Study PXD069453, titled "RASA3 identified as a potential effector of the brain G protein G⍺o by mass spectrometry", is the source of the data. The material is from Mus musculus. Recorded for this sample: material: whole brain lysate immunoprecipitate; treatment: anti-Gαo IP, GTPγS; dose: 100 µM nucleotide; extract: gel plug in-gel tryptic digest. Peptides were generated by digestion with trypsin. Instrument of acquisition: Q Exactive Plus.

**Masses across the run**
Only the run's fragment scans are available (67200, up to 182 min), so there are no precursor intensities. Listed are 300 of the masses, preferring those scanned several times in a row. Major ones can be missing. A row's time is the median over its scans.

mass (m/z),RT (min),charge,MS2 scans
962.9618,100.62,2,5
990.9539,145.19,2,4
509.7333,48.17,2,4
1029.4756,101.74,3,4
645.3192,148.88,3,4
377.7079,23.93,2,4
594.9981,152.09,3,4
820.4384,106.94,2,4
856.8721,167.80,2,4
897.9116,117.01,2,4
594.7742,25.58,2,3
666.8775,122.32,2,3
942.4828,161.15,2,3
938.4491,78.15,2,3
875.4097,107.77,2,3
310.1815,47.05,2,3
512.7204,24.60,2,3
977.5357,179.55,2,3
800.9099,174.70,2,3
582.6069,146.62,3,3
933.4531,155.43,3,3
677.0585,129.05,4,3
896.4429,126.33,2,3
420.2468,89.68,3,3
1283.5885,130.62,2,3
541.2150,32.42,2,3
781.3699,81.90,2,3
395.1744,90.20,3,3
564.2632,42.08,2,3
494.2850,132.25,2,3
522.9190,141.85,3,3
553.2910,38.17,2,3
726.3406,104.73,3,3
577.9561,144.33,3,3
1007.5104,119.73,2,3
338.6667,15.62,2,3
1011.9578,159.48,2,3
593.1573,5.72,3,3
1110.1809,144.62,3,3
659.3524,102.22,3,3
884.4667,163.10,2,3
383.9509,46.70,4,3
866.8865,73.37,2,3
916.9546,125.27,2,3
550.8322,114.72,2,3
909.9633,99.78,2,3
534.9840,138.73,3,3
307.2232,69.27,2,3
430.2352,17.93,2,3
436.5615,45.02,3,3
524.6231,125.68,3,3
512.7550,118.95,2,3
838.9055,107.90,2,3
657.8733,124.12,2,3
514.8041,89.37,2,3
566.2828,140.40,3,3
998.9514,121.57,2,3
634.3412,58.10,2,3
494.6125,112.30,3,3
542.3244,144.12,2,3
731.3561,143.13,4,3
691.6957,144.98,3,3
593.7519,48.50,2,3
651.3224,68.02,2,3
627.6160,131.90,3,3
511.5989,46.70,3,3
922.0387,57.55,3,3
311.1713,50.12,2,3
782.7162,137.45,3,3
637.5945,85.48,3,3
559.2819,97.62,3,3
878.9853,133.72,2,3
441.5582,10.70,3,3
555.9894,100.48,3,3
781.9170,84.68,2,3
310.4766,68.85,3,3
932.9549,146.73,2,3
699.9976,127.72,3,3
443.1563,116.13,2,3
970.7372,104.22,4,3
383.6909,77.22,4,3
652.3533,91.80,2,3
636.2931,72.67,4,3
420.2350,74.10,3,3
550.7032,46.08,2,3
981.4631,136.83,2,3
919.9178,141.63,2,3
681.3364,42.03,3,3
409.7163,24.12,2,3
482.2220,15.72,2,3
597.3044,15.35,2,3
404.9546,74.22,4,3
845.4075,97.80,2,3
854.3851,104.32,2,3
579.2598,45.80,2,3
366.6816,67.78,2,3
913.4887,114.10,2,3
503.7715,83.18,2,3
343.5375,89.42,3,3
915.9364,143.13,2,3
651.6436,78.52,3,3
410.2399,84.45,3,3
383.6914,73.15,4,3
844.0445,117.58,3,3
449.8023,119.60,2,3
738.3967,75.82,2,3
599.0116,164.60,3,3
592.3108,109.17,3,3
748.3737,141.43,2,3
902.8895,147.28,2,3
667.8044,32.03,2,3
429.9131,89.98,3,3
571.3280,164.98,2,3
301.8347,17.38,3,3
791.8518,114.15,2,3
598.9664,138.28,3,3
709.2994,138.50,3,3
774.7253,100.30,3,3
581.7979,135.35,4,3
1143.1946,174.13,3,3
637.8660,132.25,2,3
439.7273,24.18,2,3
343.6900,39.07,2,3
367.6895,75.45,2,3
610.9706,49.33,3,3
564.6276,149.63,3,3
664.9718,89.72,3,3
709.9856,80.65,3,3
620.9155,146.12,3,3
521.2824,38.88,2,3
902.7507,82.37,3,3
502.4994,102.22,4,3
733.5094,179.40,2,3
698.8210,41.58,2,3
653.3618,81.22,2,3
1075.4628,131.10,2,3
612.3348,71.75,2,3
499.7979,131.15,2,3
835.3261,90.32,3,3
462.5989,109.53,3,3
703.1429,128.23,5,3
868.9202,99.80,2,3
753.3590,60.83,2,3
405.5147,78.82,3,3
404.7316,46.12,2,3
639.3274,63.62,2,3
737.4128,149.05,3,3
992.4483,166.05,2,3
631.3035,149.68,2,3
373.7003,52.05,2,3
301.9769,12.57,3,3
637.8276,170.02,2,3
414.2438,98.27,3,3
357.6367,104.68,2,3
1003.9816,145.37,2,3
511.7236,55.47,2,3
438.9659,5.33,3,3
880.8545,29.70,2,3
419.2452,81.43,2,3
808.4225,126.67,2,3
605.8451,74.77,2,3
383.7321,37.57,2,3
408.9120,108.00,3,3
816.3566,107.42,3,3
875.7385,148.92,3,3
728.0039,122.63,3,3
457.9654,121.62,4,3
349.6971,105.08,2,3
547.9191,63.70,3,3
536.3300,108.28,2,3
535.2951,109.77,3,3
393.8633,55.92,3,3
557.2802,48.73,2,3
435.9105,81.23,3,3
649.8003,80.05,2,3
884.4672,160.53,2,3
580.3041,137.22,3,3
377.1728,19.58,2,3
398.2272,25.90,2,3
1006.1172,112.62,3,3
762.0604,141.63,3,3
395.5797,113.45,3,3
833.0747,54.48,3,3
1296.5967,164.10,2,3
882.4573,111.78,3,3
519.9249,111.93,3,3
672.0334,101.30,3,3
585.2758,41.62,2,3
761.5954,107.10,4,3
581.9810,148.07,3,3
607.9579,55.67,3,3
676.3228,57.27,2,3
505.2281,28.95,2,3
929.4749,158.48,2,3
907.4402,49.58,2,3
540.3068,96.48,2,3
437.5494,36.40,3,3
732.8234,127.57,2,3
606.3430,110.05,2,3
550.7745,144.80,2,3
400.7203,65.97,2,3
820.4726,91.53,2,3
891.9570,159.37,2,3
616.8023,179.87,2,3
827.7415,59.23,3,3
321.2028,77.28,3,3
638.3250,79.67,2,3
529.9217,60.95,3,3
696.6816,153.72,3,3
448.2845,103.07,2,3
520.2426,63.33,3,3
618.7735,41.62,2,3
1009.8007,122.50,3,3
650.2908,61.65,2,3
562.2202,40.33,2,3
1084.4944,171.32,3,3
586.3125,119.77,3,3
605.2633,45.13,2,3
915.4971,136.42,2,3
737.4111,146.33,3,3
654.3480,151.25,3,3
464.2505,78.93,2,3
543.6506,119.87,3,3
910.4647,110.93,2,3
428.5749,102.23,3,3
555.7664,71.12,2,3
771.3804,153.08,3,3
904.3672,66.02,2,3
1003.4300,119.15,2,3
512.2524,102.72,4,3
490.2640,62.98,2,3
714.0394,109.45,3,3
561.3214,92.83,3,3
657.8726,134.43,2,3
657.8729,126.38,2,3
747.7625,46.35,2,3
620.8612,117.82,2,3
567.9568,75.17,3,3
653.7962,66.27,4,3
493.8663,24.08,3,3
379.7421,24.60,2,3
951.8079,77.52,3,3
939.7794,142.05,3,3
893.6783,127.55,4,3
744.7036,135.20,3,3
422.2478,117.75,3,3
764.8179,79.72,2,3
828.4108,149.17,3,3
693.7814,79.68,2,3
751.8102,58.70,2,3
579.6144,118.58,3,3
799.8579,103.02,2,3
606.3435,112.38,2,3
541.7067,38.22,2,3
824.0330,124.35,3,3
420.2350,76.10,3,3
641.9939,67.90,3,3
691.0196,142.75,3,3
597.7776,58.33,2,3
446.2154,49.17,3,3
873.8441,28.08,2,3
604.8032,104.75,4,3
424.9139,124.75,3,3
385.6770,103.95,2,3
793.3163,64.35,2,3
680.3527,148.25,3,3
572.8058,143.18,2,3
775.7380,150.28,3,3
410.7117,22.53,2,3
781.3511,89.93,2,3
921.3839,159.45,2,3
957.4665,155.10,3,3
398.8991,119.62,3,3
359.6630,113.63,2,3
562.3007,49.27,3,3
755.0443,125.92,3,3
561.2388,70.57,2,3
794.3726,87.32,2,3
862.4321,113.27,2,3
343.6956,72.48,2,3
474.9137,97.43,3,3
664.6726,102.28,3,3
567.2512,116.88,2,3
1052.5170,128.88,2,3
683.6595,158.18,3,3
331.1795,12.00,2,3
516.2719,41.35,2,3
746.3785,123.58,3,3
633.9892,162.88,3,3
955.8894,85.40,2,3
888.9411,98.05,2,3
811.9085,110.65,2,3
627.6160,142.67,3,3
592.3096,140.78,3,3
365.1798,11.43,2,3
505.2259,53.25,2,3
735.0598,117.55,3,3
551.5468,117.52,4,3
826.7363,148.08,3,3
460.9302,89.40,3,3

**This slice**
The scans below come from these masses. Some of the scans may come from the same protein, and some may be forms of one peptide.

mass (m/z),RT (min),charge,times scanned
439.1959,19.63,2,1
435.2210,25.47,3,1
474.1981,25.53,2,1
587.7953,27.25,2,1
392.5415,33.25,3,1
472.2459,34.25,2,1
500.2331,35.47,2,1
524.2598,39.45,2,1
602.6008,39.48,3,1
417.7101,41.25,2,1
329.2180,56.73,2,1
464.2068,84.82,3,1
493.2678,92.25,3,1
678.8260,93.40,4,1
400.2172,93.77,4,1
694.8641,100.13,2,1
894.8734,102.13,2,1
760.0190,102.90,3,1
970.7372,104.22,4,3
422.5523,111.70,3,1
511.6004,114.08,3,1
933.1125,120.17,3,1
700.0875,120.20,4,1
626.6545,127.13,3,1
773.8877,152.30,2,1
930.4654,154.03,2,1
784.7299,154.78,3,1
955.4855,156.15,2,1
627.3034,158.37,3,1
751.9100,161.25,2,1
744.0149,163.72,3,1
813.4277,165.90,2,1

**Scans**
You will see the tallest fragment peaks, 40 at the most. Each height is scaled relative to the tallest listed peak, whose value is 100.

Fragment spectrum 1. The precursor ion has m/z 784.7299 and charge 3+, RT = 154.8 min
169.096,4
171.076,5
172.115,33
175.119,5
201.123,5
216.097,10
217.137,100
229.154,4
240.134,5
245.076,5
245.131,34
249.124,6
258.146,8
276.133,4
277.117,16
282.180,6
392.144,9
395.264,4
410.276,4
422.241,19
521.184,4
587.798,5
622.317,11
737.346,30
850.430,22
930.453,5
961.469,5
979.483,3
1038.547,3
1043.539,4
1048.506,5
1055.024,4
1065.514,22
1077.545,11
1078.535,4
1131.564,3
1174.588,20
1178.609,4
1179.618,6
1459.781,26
Assignment: MIFEDEKPALLSQIDAEFQK
Estimated confidence: 0.90
Source protein: Cytoskeleton-associated protein 5 (Ckap5, A2AGT5)
Ion assignments: [(169.10, "internal PA"), (201.12, "internal LS"), (216.10, "internal SQ"), (217.14, "a2"), (245.08, "internal ED"), (245.13, "b2"), (249.12, "internal FE-CO"), (258.15, "y2-NH3"), (276.13, "internal FQ"), (277.12, "internal FE"), (282.18, "internal PAL"), (392.14, "internal FED"), (395.26, "internal PALL"), (410.28, "internal KPAL"), (422.24, "y3"), (587.80, "b10^2+"), (622.32, "y5"), (737.35, "y6"), (850.43, "y7"), (961.47, "y8-NH3"), (1048.51, "y9-NH3"), (1065.51, "y9"), (1174.59, "b10"), (1178.61, "y10"), (1459.78, "y13")]

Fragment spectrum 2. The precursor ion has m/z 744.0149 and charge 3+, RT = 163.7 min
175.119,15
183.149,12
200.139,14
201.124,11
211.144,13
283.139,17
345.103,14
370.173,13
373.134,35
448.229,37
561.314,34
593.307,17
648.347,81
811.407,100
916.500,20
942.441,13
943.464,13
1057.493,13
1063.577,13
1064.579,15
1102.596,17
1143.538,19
Assignment: DGDGIFSPGGAISNMYSIMAAR
Estimated confidence: 0.90
Source protein: Glutamate decarboxylase 1 (Gad1, P48318)
Ion assignments: [(175.12, "y1"), (201.12, "internal IS"), (283.14, "internal PGGA"), (345.10, "b4"), (448.23, "y4"), (561.31, "y5"), (648.35, "y6"), (811.41, "y7"), (942.44, "y8"), (943.46, "y18^2+"), (1143.54, "y10")]

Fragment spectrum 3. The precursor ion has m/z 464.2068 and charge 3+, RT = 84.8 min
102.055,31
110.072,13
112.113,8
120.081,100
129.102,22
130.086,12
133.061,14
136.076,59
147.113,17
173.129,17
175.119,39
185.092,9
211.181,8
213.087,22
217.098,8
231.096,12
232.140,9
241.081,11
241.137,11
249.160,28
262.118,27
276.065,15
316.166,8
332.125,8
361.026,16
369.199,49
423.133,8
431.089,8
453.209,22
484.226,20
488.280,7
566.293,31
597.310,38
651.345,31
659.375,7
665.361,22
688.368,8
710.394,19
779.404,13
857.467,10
Assignment: (ac)-SEDC(cam)FILDHGR
Estimated confidence: 0.90
Source protein: Gelsolin (Gsn, P13020)
Ion assignments: [(102.06, "a1"), (110.07, "immonium H"), (120.08, "immonium F"), (175.12, "y1"), (231.10, "a2"), (232.14, "y2"), (241.08, "b2-H2O"), (276.07, "internal DC(cam)"), (369.20, "y3"), (423.13, "internal DC(cam)F"), (484.23, "y4"), (597.31, "y5"), (710.39, "y6"), (857.47, "y7")]

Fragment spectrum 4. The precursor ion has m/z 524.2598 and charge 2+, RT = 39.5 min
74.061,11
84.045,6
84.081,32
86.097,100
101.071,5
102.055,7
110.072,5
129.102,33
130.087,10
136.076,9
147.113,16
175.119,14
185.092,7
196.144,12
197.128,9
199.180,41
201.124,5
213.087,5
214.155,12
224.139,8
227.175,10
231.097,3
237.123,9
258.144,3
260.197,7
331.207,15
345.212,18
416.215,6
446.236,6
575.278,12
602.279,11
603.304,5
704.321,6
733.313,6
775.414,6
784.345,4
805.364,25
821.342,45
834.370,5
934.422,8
Assignment: ILSC(cam)NDPTK
Estimated confidence: 0.99
Source protein: TBC1 domain family member 24 (Tbc1d24, Q3UUG6)
Ion assignments: [(74.06, "immonium T"), (84.08, "immonium K-NH3"), (86.10, "immonium L/I"), (129.10, "y1-H2O"), (130.09, "y1-NH3"), (147.11, "y1"), (185.09, "internal DP-CO"), (199.18, "a2"), (201.12, "internal LS"), (213.09, "internal DP"), (227.18, "b2"), (345.21, "y3"), (821.34, "y7"), (934.42, "y8")]

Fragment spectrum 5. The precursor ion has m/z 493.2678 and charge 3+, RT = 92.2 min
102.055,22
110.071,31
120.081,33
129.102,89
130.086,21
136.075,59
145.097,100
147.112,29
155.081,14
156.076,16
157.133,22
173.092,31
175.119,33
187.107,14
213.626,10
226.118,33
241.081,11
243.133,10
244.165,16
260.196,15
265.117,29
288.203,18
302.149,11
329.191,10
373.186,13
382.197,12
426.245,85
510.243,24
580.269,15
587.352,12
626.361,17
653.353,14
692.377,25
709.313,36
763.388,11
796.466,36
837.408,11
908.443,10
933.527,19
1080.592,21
Assignment: TAPQFHGLTVPGPR
Estimated confidence: 0.99
Source protein: Apical junction component 1 homolog (Ajm1, A2AJA9)
Ion assignments: [(110.07, "immonium H"), (120.08, "immonium F"), (145.10, "a2"), (155.08, "b2-H2O"), (173.09, "b2"), (175.12, "y1"), (213.63, "y4^2+"), (226.12, "internal PQ"), (329.19, "y3"), (373.19, "internal PQF"), (426.25, "y4"), (510.24, "internal PQFH"), (626.36, "y6"), (653.35, "y12^2+"), (796.47, "y8"), (933.53, "y9"), (1080.59, "y10")]

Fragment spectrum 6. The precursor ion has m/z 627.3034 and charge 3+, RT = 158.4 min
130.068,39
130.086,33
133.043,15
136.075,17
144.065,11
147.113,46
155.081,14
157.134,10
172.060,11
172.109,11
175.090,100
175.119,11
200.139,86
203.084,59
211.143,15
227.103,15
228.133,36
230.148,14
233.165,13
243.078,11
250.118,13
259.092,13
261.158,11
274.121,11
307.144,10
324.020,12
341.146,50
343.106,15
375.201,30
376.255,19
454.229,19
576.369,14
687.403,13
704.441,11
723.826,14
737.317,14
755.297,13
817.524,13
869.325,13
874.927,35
Assignment: unidentified

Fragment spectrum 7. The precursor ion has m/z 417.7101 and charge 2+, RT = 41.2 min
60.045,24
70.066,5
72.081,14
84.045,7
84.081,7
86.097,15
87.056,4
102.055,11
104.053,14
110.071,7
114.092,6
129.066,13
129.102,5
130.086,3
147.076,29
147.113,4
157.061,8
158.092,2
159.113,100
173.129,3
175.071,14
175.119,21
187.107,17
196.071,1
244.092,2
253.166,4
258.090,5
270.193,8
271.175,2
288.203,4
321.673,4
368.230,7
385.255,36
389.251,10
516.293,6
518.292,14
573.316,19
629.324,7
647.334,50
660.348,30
Assignment: SSSGMPIR
Estimated confidence: 0.99
Source protein: Beta-adducin (Add2, Q9QYB8)
Ion assignments: [(60.05, "a1"), (70.07, "immonium P"), (86.10, "immonium L/I"), (104.05, "immonium M"), (147.08, "a2"), (157.06, "b2-H2O"), (158.09, "y1-NH3"), (175.07, "b2"), (175.12, "y1"), (244.09, "b3-H2O"), (270.19, "y2-H2O"), (271.18, "y2-NH3"), (288.20, "y2"), (321.67, "y6-H2O^2+"), (368.23, "y3-NH3"), (385.26, "y3"), (516.29, "y4"), (573.32, "y5"), (660.35, "y6")]

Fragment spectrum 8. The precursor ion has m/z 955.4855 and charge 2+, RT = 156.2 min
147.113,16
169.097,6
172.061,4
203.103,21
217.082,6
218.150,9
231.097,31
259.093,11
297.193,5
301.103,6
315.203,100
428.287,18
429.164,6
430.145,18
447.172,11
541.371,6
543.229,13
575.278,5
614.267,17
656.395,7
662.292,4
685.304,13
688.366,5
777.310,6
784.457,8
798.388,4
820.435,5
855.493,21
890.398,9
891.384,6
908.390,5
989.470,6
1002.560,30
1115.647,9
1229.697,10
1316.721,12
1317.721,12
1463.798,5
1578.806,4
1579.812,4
Assignment: TETDFSNLFAQDLLPAK
Estimated confidence: 0.99
Source protein: Glutamate decarboxylase 1 (Gad1, P48318)
Ion assignments: [(147.11, "y1"), (169.10, "internal PA"), (203.10, "a2"), (217.08, "internal TD"), (218.15, "y2"), (231.10, "b2"), (297.19, "y3-H2O"), (315.20, "y3"), (428.29, "y4"), (429.16, "b4-H2O"), (447.17, "b4"), (541.37, "y5"), (656.40, "y6"), (777.31, "b7-H2O"), (784.46, "y7"), (855.49, "y8"), (1002.56, "y9"), (1115.65, "y10"), (1229.70, "y11"), (1316.72, "y12"), (1317.72, "y12 isotope"), (1463.80, "y13"), (1578.81, "y14"), (1579.81, "y14 isotope")]

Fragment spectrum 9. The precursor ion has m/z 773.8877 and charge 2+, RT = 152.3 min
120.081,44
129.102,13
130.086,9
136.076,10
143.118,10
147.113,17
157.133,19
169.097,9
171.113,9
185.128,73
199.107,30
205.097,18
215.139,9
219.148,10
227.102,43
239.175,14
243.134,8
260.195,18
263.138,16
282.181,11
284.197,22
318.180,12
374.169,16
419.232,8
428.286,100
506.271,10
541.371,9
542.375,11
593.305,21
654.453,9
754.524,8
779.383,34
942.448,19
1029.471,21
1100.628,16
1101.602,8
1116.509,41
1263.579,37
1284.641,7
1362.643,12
Assignment: IAVFSSYWSSRPF
Estimated confidence: 0.99
Source protein: Protein rogdi homolog (Rogdi, Q3TDK6)
Ion assignments: [(120.08, "immonium F"), (136.08, "immonium Y"), (143.12, "internal AV-CO"), (157.13, "a2"), (171.11, "internal AV"), (185.13, "b2"), (263.14, "y2"), (284.20, "b3"), (318.18, "internal AVF"), (506.27, "y4"), (593.31, "y5"), (779.38, "y6"), (942.45, "y7"), (1029.47, "y8"), (1116.51, "y9"), (1263.58, "y10"), (1284.64, "b11"), (1362.64, "y11")]

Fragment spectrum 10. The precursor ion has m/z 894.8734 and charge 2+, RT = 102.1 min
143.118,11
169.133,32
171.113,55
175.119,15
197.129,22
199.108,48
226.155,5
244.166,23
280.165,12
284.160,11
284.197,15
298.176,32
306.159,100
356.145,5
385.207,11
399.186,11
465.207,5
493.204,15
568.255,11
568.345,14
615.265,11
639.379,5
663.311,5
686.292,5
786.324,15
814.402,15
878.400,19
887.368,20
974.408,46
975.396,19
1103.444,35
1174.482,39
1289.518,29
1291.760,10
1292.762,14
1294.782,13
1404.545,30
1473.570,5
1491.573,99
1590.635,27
Assignment: TPVSDDAESTSMFDMR
Estimated confidence: 0.99
Source protein: LIM and calponin homology domains-containing protein 1 (Limch1, Q3UH68)
Ion assignments: [(169.13, "internal PV-CO"), (171.11, "a2"), (175.12, "y1"), (197.13, "internal PV"), (199.11, "b2"), (280.17, "b3-H2O"), (284.16, "internal PVS"), (298.18, "b3"), (306.16, "y2"), (385.21, "b4"), (399.19, "internal PVSD"), (568.26, "y4"), (615.27, "b6"), (686.29, "b7"), (786.32, "y6"), (887.37, "y7"), (974.41, "y8"), (1103.44, "y9"), (1174.48, "y10"), (1289.52, "y11"), (1404.55, "y12"), (1473.57, "y13-H2O"), (1491.57, "y13"), (1590.64, "y14")]

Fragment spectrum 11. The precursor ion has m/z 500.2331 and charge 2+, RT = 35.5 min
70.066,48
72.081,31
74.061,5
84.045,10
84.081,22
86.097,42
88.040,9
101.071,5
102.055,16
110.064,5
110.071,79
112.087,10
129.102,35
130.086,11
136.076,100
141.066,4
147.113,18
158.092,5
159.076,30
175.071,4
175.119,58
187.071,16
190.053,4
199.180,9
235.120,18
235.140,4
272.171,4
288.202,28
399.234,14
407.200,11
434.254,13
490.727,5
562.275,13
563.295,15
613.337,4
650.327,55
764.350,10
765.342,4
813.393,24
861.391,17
Assignment: DAYSEMKR
Estimated confidence: 0.99
Source protein: Novel acetylcholine receptor chaperone (Tmem35a, Q9D328)
Ion assignments: [(84.05, "immonium E-H2O"), (84.08, "immonium K-NH3"), (88.04, "a1"), (102.06, "immonium E"), (112.09, "immonium R-NH3"), (136.08, "immonium Y"), (158.09, "y1-NH3"), (159.08, "a2"), (175.12, "y1"), (187.07, "b2"), (407.20, "y6^2+"), (434.25, "y3"), (563.30, "y4"), (650.33, "y5"), (813.39, "y6")]

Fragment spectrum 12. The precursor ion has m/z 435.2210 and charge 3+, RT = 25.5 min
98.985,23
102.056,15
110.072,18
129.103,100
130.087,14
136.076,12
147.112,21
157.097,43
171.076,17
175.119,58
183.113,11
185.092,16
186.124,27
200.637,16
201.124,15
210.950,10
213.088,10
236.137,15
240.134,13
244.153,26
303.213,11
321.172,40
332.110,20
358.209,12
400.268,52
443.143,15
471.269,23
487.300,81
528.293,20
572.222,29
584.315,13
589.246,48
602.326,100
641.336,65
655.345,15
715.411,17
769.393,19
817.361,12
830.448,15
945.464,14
Assignment: KETDDIDSPKR
Estimated confidence: 0.99
Source protein: LIM and calponin homology domains-containing protein 1 (Limch1, Q3UH68)
Ion assignments: [(102.06, "immonium E"), (157.10, "internal SP-CO"), (175.12, "y1"), (185.09, "internal SP"), (200.64, "y3^2+"), (240.13, "b2-H2O"), (244.15, "y4^2+"), (303.21, "y2"), (332.11, "internal TDD"), (358.21, "y6^2+"), (400.27, "y3"), (487.30, "y4"), (572.22, "b5-NH3"), (584.32, "y5-H2O"), (589.25, "b5"), (602.33, "y5"), (715.41, "y6"), (817.36, "b7"), (945.46, "y8")]

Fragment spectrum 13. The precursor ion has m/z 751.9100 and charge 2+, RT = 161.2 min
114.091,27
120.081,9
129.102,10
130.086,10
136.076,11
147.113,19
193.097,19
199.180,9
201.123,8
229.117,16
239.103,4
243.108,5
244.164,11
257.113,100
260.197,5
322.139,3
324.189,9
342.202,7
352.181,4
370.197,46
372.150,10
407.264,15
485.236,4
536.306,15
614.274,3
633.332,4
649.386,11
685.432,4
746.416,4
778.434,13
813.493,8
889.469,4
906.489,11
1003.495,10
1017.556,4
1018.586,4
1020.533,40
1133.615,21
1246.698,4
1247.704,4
Assignment: (ac)-VDLLNQEIEFLK
Estimated confidence: 0.80
Source protein: Keratin, type II cytoskeletal 2 epidermal (KRT2, P35908, Homo sapiens) (or a close relative), a common contaminant, if the peptide is right
Ion assignments: [(114.09, "a1"), (120.08, "immonium F"), (129.10, "y1-H2O"), (130.09, "y1-NH3"), (147.11, "y1"), (229.12, "a2"), (239.10, "b2-H2O"), (243.11, "internal NQ"), (257.11, "b2"), (260.20, "y2"), (342.20, "a3"), (352.18, "b3-H2O"), (370.20, "b3"), (372.15, "internal NQE"), (407.26, "y3"), (485.24, "internal LNQE"), (536.31, "y4"), (649.39, "y5"), (778.43, "y6"), (889.47, "y7-NH3"), (906.49, "y7"), (1020.53, "y8"), (1133.62, "y9"), (1246.70, "y10"), (1247.70, "y10 isotope")]

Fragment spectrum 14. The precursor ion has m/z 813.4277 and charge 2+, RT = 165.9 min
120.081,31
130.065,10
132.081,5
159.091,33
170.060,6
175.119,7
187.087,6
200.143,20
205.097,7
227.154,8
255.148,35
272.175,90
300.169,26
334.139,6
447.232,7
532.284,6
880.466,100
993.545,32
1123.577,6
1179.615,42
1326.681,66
Assignment: WLFGELPLNYFAR
Estimated confidence: 0.90
Source protein: TBC1 domain family member 24 (Tbc1d24, Q3UUG6)
Ion assignments: [(120.08, "immonium F"), (159.09, "immonium W"), (175.12, "y1"), (205.10, "internal FG"), (272.18, "a2"), (300.17, "b2"), (334.14, "internal FGE"), (447.23, "b3"), (880.47, "y7"), (993.55, "y8"), (1179.62, "y10"), (1326.68, "y11")]

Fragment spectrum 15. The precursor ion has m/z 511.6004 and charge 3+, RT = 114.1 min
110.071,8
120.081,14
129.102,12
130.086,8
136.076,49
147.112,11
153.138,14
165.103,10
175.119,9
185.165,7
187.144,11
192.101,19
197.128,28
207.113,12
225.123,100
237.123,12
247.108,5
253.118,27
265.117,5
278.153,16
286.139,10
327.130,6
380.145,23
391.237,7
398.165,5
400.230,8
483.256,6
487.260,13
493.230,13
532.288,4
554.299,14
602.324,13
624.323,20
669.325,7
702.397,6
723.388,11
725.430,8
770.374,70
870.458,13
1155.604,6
Assignment: YTIGDIFVHSPQR
Estimated confidence: 0.99
Source protein: Signal-induced proliferation-associated 1-like protein 2 (Sipa1l2, Q80TE4)
Ion assignments: [(110.07, "immonium H"), (120.08, "immonium F"), (136.08, "immonium Y"), (175.12, "y1"), (237.12, "a2"), (247.11, "b2-H2O"), (265.12, "b2"), (286.14, "internal IGD"), (400.23, "y3"), (487.26, "y4"), (624.32, "y5"), (723.39, "y6"), (870.46, "y7")]

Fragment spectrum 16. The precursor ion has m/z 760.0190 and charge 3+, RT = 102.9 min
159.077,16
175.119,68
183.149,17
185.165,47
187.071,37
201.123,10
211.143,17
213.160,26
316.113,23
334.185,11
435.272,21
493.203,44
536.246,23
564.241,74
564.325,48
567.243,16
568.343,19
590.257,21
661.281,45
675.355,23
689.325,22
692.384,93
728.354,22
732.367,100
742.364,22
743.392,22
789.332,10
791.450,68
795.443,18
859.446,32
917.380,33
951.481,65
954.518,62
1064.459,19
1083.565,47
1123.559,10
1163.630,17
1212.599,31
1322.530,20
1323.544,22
Assignment: none found

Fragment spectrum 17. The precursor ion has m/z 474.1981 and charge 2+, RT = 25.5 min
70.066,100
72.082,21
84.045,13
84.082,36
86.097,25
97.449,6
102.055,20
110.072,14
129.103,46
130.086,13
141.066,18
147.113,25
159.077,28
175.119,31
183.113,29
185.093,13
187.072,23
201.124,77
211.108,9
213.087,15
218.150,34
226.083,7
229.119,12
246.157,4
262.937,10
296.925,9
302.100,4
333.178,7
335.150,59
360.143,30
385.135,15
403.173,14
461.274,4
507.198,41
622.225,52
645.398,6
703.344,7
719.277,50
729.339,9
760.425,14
Assignment: EVPDGDC(cam)R
Estimated confidence: 0.99
Source protein: Fascin (Fscn1, Q61553)
Ion assignments: [(70.07, "immonium P"), (72.08, "immonium V"), (84.05, "immonium E-H2O"), (102.06, "a1"), (175.12, "y1"), (185.09, "internal PD-CO"), (201.12, "a2"), (211.11, "b2-H2O"), (213.09, "internal PD"), (229.12, "b2"), (335.15, "y2"), (360.14, "y6^2+"), (385.14, "internal PDGD"), (507.20, "y4"), (622.23, "y5"), (719.28, "y6")]

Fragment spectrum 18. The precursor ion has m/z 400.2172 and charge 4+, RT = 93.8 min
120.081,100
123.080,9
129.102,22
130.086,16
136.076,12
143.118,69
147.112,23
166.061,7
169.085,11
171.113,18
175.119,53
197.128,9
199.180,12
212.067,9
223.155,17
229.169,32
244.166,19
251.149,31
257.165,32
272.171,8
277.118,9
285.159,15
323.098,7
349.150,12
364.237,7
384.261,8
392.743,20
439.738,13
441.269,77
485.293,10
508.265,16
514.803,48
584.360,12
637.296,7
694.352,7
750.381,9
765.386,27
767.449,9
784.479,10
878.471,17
Assignment: NNQLLHLAFREDK
Estimated confidence: 0.90
Source protein: Protein rogdi homolog (Rogdi, Q3TDK6)
Ion assignments: [(120.08, "immonium F"), (129.10, "y1-H2O"), (130.09, "y1-NH3"), (147.11, "y1"), (212.07, "b2-NH3"), (439.74, "y7^2+"), (508.27, "y8^2+"), (694.35, "y5"), (765.39, "y6"), (878.47, "y7")]

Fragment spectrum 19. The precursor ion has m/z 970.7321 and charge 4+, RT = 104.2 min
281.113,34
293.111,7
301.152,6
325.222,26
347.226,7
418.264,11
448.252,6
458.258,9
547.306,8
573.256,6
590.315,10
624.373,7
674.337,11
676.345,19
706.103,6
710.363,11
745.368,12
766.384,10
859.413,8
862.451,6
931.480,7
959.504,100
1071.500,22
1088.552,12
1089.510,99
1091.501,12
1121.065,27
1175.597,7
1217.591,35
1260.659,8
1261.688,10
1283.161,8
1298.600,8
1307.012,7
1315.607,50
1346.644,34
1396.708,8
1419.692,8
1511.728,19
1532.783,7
Assignment: KTEVSEANTEPEPVKPEGLVVN(deam)GKEEEPSVEEALSK
Estimated confidence: 0.90
Source protein: Beta-adducin (Add2, Q9QYB8)
Ion assignments: [(301.15, "internal N(deam)GK"), (325.22, "internal PVK"), (347.23, "y3"), (418.26, "y4"), (458.26, "b4"), (547.31, "y5"), (674.34, "b6"), (676.35, "y6"), (745.37, "b7"), (766.38, "y14^2+"), (859.41, "b8"), (862.45, "y8"), (931.48, "b26^3+"), (959.50, "y9"), (1071.50, "b10-H2O"), (1088.55, "y10"), (1089.51, "b10"), (1121.07, "y21^2+"), (1217.59, "y11"), (1283.16, "y24^2+"), (1298.60, "b12-NH3"), (1315.61, "b12"), (1346.64, "y12"), (1396.71, "b26^2+"), (1511.73, "b14")]

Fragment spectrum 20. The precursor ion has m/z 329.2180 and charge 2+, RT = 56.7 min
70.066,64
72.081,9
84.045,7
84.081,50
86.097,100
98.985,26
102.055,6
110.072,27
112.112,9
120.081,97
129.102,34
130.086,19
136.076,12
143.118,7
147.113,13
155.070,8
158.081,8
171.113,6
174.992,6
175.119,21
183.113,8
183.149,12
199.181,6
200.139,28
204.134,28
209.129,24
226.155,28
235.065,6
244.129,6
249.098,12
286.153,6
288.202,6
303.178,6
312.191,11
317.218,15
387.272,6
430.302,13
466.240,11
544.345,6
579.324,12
Assignment: unassigned

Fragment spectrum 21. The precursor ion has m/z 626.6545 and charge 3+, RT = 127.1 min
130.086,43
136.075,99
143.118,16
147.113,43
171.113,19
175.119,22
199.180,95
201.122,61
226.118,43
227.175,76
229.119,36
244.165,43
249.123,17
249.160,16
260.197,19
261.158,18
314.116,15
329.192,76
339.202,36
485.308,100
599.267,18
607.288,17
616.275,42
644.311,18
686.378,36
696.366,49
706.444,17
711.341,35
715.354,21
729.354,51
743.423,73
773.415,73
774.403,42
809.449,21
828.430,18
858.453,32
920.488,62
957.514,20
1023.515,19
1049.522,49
Assignment: C(cam)SPTVALVEFSSNPQLK picked at isotope +1
Estimated confidence: 0.99
Source protein: LIM and calponin homology domains-containing protein 1 (Limch1, Q3UH68)
Ion assignments: [(130.09, "y1-NH3"), (147.11, "y1"), (260.20, "y2"), (339.20, "internal PQL"), (485.31, "y4"), (616.28, "b6"), (686.38, "y6"), (711.34, "b7-H2O"), (729.35, "b7"), (773.42, "y7"), (828.43, "b8"), (920.49, "y8"), (1049.52, "y9")]

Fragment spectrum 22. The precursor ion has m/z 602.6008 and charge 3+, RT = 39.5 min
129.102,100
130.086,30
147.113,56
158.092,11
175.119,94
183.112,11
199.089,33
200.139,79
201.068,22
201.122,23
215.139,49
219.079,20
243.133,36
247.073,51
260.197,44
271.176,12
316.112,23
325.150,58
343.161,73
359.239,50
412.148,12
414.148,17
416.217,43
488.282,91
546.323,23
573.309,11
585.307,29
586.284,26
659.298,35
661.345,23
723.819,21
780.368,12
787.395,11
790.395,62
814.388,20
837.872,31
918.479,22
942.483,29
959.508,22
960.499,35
Assignment: MDLENC(cam)PDKENERR
Estimated confidence: 0.90
Source protein: LIM and calponin homology domains-containing protein 1 (Limch1, Q3UH68)
Ion assignments: [(158.09, "y1-NH3"), (175.12, "y1"), (219.08, "a2"), (247.07, "b2"), (416.22, "y6^2+"), (659.30, "y10^2+"), (723.82, "y11^2+"), (780.37, "y12^2+"), (837.87, "y13^2+")]

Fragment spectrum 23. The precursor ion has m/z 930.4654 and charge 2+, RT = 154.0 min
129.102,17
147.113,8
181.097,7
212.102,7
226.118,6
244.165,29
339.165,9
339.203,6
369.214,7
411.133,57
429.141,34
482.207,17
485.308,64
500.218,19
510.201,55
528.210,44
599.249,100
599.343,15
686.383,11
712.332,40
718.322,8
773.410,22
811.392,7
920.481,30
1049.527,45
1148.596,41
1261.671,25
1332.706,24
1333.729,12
Assignment: C(pyrocam)SPTVALVEFSSNPQLK
Estimated confidence: 0.70
Source protein: LIM and calponin homology domains-containing protein 1 (Limch1, Q3UH68), if the peptide is right
Ion assignments: [(129.10, "y1-H2O"), (147.11, "y1"), (212.10, "internal NP"), (226.12, "internal PQ"), (339.20, "internal PQL"), (369.21, "internal PTVA"), (411.13, "b4-H2O"), (429.14, "b4"), (485.31, "y4"), (500.22, "a5"), (510.20, "b5-H2O"), (528.21, "b5"), (599.25, "b6"), (599.34, "y5"), (686.38, "y6"), (712.33, "b7"), (773.41, "y7"), (811.39, "b8"), (920.48, "y8"), (1049.53, "y9"), (1148.60, "y10"), (1261.67, "y11"), (1332.71, "y12")]

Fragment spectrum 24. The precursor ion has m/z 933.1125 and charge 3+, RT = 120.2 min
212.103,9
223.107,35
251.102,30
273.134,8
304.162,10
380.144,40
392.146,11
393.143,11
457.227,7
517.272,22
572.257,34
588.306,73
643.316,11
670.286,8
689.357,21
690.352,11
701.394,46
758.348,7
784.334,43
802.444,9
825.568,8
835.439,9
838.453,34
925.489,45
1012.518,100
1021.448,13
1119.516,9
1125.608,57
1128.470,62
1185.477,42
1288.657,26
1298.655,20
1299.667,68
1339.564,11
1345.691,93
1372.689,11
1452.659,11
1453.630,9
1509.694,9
Assignment: NWRDPDQTDGPGLGYLSSHIANVER
Estimated confidence: 0.99
Source protein: Gelsolin (Gsn, P13020)
Ion assignments: [(212.10, "internal GPG"), (273.13, "a2"), (304.16, "y2"), (457.23, "b3"), (517.27, "y4"), (572.26, "b4"), (588.31, "y5"), (670.29, "b12^2+"), (701.39, "y6"), (784.33, "b6"), (835.44, "y16^2+"), (838.45, "y7"), (925.49, "y8"), (1012.52, "y9"), (1125.61, "y10"), (1128.47, "b9"), (1185.48, "b10"), (1288.66, "y11"), (1339.56, "b12"), (1345.69, "y12"), (1452.66, "b13"), (1509.69, "b14")]

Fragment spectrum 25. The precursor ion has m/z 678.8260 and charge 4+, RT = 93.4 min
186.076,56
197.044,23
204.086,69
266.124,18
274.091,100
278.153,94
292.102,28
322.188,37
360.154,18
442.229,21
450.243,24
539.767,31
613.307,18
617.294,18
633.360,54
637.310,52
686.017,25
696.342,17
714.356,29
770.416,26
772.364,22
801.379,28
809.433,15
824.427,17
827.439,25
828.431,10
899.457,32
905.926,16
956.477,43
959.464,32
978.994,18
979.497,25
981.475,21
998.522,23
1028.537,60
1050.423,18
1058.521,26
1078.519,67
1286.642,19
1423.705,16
Assignment: VSEARPSTMVVEHPEFLK and O-linked sugar of composition HexNAc1Hex1NeuAc1 (+656.228 Da), position not fixed by the fragments
Estimated confidence: 0.90
Source protein: Gelsolin (Gsn, P13020)
Ion assignments: [(186.08, "HexNAc-H2O"), (204.09, "HexNAc"), (274.09, "NeuAc-H2O"), (292.10, "NeuAc"), (450.24, "y7^2+"), (633.36, "y5"), (637.31, "b17^3+"), (686.02, "Y0^3+"), (770.42, "y6"), (828.43, "b8"), (899.46, "y7"), (959.46, "b9"), (978.99, "y17^2+"), (979.50, "y17^2+ isotope"), (998.52, "y8"), (1028.54, "Y0^2+"), (1058.52, "b10"), (1286.64, "b12"), (1423.71, "b13")]

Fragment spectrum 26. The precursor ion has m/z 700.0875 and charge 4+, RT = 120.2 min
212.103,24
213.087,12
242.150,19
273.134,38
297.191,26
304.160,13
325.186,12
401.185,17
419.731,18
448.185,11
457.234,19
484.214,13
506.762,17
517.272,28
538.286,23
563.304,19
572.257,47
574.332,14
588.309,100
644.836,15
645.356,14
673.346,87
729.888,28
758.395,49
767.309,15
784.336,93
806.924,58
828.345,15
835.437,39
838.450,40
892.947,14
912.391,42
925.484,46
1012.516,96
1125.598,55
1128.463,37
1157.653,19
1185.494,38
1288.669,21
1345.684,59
Same neutral mass as scan 24, in a different charge state and at about the same time. Recurring here: that scan's y5, y7, y8, y9, y10, y11, y12 and y16^2+.
Assignment: NWRDPDQTDGPGLGYLSSHIANVER
Estimated confidence: 0.99
Source protein: Gelsolin (Gsn, P13020)
Ion assignments: [(212.10, "internal GPG"), (213.09, "internal DP"), (273.13, "a2"), (304.16, "y2"), (325.19, "internal GPGL"), (419.73, "y7^2+"), (448.19, "b7-NH3^2+"), (457.23, "b3"), (484.21, "internal RDPD"), (506.76, "y9^2+"), (517.27, "y4"), (538.29, "y15^3+"), (563.30, "y10^2+"), (572.26, "b4"), (588.31, "y5"), (644.84, "y11^2+"), (673.35, "y12^2+"), (729.89, "y13^2+"), (758.40, "y14^2+"), (767.31, "b6-NH3"), (784.34, "b6"), (806.92, "y15^2+"), (835.44, "y16^2+"), (838.45, "y7"), (892.95, "y17^2+"), (912.39, "b7"), (925.48, "y8"), (1012.52, "y9"), (1125.60, "y10"), (1128.46, "b9"), (1185.49, "b10"), (1288.67, "y11"), (1345.68, "y12")]

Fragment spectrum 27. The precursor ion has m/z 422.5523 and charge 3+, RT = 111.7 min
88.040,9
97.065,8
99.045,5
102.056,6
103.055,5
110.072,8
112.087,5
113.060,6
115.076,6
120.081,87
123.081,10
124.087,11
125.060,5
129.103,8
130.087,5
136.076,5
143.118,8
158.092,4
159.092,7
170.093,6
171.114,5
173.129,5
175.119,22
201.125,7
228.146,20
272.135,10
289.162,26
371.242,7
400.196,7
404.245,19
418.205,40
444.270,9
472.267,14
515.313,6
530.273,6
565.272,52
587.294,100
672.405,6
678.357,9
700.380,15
Assignment: RAPFDLFENR picked at isotope +1
Estimated confidence: 0.90
Source protein: Heat shock protein HSP 90-alpha (Hsp90aa1, P07901)
Ion assignments: [(88.04, "immonium D"), (102.06, "immonium E"), (112.09, "immonium R-NH3"), (120.08, "immonium F"), (158.09, "y1-NH3"), (175.12, "y1"), (228.15, "b2"), (272.14, "y2-NH3"), (289.16, "y2"), (400.20, "y3-H2O"), (418.21, "y3"), (444.27, "a4"), (472.27, "b4"), (565.27, "y4"), (587.29, "b5"), (678.36, "y5"), (700.38, "b6")]

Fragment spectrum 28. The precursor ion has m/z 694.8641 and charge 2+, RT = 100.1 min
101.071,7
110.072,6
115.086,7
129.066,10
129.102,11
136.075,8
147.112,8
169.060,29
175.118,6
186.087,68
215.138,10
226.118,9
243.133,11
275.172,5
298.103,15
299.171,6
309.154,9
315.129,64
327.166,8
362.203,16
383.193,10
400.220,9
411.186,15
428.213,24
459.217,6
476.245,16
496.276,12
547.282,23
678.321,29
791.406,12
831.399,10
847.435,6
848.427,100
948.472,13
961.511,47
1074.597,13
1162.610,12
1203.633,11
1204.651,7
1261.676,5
Assignment: GQELIGLMANSQK
Estimated confidence: 0.99
Source protein: Synaptosomal-associated protein 47 (Snap47, Q8R570)
Ion assignments: [(101.07, "immonium Q"), (129.10, "y1-H2O"), (147.11, "y1"), (169.06, "b2-NH3"), (186.09, "b2"), (215.14, "internal EL-CO"), (243.13, "internal EL"), (275.17, "y2"), (298.10, "b3-NH3"), (315.13, "b3"), (362.20, "y3"), (400.22, "a4"), (411.19, "b4-NH3"), (428.21, "b4"), (459.22, "y4-NH3"), (476.25, "y4"), (547.28, "y5"), (678.32, "y6"), (791.41, "y7"), (831.40, "y8-NH3"), (848.43, "y8"), (961.51, "y9"), (1074.60, "y10"), (1203.63, "y11")]

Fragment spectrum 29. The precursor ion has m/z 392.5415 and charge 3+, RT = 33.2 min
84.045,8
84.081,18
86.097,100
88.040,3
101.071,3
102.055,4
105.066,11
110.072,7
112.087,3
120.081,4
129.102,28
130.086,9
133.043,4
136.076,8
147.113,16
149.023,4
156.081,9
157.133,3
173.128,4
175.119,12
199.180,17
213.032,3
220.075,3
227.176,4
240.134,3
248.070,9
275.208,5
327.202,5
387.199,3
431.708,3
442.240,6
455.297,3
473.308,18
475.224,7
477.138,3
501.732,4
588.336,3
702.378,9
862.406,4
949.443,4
Against scan 4, this peptide measures about 128.10 Da heavier. Recurring here: that scan's b2 and y1. Moved by the same mass: scan 4's y3 to 473.31 (y4 here), y7 to 949.44 (y8 here).
Assignment: ILSC(cam)NDPTKK
Estimated confidence: 0.99
Source protein: TBC1 domain family member 24 (Tbc1d24, Q3UUG6)
Ion assignments: [(84.08, "immonium K-NH3"), (86.10, "immonium L/I"), (88.04, "immonium D"), (129.10, "y1-H2O"), (130.09, "y1-NH3"), (133.04, "immonium C(cam)"), (147.11, "y1"), (199.18, "a2"), (220.08, "internal SC(cam)-CO"), (227.18, "b2"), (248.07, "internal SC(cam)"), (275.21, "y2"), (327.20, "internal PTK"), (431.71, "y7^2+"), (455.30, "y4-H2O"), (473.31, "y4"), (475.22, "y8^2+"), (477.14, "internal SC(cam)ND"), (588.34, "y5"), (702.38, "y6"), (862.41, "y7"), (949.44, "y8")]

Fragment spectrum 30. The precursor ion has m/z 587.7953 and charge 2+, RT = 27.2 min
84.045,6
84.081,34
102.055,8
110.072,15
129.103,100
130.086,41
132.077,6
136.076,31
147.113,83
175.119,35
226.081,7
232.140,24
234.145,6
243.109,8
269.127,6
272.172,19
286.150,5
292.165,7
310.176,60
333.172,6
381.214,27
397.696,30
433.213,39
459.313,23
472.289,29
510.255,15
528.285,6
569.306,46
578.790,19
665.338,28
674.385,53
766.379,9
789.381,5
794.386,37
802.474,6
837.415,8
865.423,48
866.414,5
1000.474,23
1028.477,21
Assignment: ERELHEAYK
Estimated confidence: 0.98
Source protein: LIM and calponin homology domains-containing protein 1 (Limch1, Q3UH68)
Ion assignments: [(84.05, "immonium E-H2O"), (84.08, "immonium K-NH3"), (102.06, "a1"), (110.07, "immonium H"), (129.10, "y1-H2O"), (130.09, "y1-NH3"), (136.08, "immonium Y"), (147.11, "y1"), (269.13, "b2-NH3"), (286.15, "b2"), (292.17, "y2-H2O"), (310.18, "y2"), (333.17, "b5^2+"), (381.21, "y3"), (397.70, "b6^2+"), (433.21, "b7^2+"), (510.26, "y4"), (528.29, "b4"), (578.79, "parent-H2O^2+"), (665.34, "b5"), (794.39, "b6"), (865.42, "b7"), (1028.48, "b8")]

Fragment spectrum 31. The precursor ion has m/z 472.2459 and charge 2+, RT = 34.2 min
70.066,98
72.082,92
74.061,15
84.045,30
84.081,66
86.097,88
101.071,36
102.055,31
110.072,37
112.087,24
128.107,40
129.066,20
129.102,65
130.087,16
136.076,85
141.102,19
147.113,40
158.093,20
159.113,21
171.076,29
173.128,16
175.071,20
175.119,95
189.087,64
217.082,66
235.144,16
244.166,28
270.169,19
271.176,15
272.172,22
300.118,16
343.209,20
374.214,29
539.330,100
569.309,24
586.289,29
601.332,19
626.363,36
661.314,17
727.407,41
Assignment: SETSPVAPR
Estimated confidence: 0.99
Source protein: Rap guanine nucleotide exchange factor 2 (Rapgef2, Q8CHG7)
Ion assignments: [(70.07, "immonium P"), (72.08, "immonium V"), (74.06, "immonium T"), (84.05, "immonium E-H2O"), (102.06, "immonium E"), (112.09, "immonium R-NH3"), (158.09, "y1-NH3"), (175.12, "y1"), (189.09, "a2"), (217.08, "b2"), (270.17, "y5^2+"), (272.17, "y2"), (300.12, "b3-H2O"), (343.21, "y3"), (539.33, "y5"), (626.36, "y6"), (727.41, "y7")]

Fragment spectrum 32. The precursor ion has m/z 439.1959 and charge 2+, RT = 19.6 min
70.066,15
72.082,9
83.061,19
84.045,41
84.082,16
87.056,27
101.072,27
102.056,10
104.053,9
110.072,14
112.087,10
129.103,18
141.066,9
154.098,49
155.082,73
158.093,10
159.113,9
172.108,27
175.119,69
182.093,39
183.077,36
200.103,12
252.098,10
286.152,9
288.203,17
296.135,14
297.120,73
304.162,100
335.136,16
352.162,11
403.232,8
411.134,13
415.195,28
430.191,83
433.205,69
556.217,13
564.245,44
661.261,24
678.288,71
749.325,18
Assignment: QANMEER
Estimated confidence: 0.99
Source protein: Gelsolin (Gsn, P13020)
Ion assignments: [(84.05, "immonium E-H2O"), (87.06, "immonium N"), (101.07, "a1"), (102.06, "immonium E"), (104.05, "immonium M"), (112.09, "immonium R-NH3"), (158.09, "y1-NH3"), (172.11, "a2"), (175.12, "y1"), (182.09, "b2-H2O"), (183.08, "b2-NH3"), (200.10, "b2"), (286.15, "a3"), (296.14, "b3-H2O"), (297.12, "b3-NH3"), (304.16, "y2"), (415.20, "y3-H2O"), (430.19, "parent-H2O^2+"), (433.21, "y3"), (556.22, "b5-H2O"), (564.25, "y4"), (661.26, "y5-NH3"), (678.29, "y5"), (749.33, "y6")]

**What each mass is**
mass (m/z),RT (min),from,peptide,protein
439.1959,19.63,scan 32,QANMEER,Gsn
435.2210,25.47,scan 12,KETDDIDSPKR,Limch1
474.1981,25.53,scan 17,EVPDGDC(cam)R,Fscn1
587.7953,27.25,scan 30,ERELHEAYK,Limch1
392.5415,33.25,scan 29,ILSC(cam)NDPTKK,Tbc1d24
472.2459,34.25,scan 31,SETSPVAPR,Rapgef2
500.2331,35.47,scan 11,DAYSEMKR,Tmem35a
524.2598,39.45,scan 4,ILSC(cam)NDPTK,Tbc1d24
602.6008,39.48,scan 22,MDLENC(cam)PDKENERR,Limch1
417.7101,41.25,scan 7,SSSGMPIR,Add2
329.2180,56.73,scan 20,unlabelled,-
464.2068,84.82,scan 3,(ac)-SEDC(cam)FILDHGR,Gsn
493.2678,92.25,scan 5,TAPQFHGLTVPGPR,Ajm1
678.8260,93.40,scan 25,"VSEARPSTMVVEHPEFLK plus O-linked sugar of composition HexNAc1Hex1NeuAc1 (+656.228 Da), site not determined",Gsn
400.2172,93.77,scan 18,NNQLLHLAFREDK,Rogdi
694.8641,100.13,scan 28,GQELIGLMANSQK,Snap47
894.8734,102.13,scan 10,TPVSDDAESTSMFDMR,Limch1
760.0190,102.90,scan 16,unlabelled,-
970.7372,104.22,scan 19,KTEVSEANTEPEPVKPEGLVVN(deam)GKEEEPSVEEALSK,Add2
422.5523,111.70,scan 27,RAPFDLFENR picked at isotope +1,Hsp90aa1
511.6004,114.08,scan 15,YTIGDIFVHSPQR,Sipa1l2
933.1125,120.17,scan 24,NWRDPDQTDGPGLGYLSSHIANVER,Gsn
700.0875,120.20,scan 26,NWRDPDQTDGPGLGYLSSHIANVER,Gsn
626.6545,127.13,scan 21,C(cam)SPTVALVEFSSNPQLK picked at isotope +1,Limch1
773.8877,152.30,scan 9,IAVFSSYWSSRPF,Rogdi
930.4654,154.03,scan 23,C(pyrocam)SPTVALVEFSSNPQLK (uncertain),"Limch1, if the peptide is right"
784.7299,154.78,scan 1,MIFEDEKPALLSQIDAEFQK,Ckap5
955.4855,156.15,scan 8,TETDFSNLFAQDLLPAK,Gad1
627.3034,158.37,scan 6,unlabelled,-
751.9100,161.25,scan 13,(ac)-VDLLNQEIEFLK (uncertain),"KRT2 of Homo sapiens (or a close relative), a contaminant, if the peptide is right"
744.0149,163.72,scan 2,DGDGIFSPGGAISNMYSIMAAR,Gad1
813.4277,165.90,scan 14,WLFGELPLNYFAR,Tbc1d24

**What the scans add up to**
- Scans 2 and 8: 2 peptides of Glutamate decarboxylase 1 (Gad1, P48318). These scans cover residues 90-106 and 242-263 of its 593 residues.
- Scans 3, 24, 25, 26 and 32: 4 peptides of Gelsolin (Gsn, P13020). These scans cover residues 42-59, 326-336, 347-353 and 393-417 of its 780 residues.
- Scans 4, 14 and 29: 3 peptides of TBC1 domain family member 24 (Tbc1d24, Q3UUG6). These scans cover residues 158-167 and 215-227 of its 561 residues.
- Scans 7 and 19: 2 peptides of Beta-adducin (Add2, Q9QYB8). These scans cover residues 471-478 and 628-663 of its 725 residues.
- Scans 9 and 18: 2 peptides of Protein rogdi homolog (Rogdi, Q3TDK6). These scans cover residues 94-106 and 275-287 of its 287 residues.
- Scans 10, 12, 21, 22 and 30: 5 peptides of LIM and calponin homology domains-containing protein 1 (Limch1, Q3UH68). These scans cover residues 162-172, 317-332, 423-431, 671-687 and 858-871 of its 1057 residues. Scan 23 may belong here too.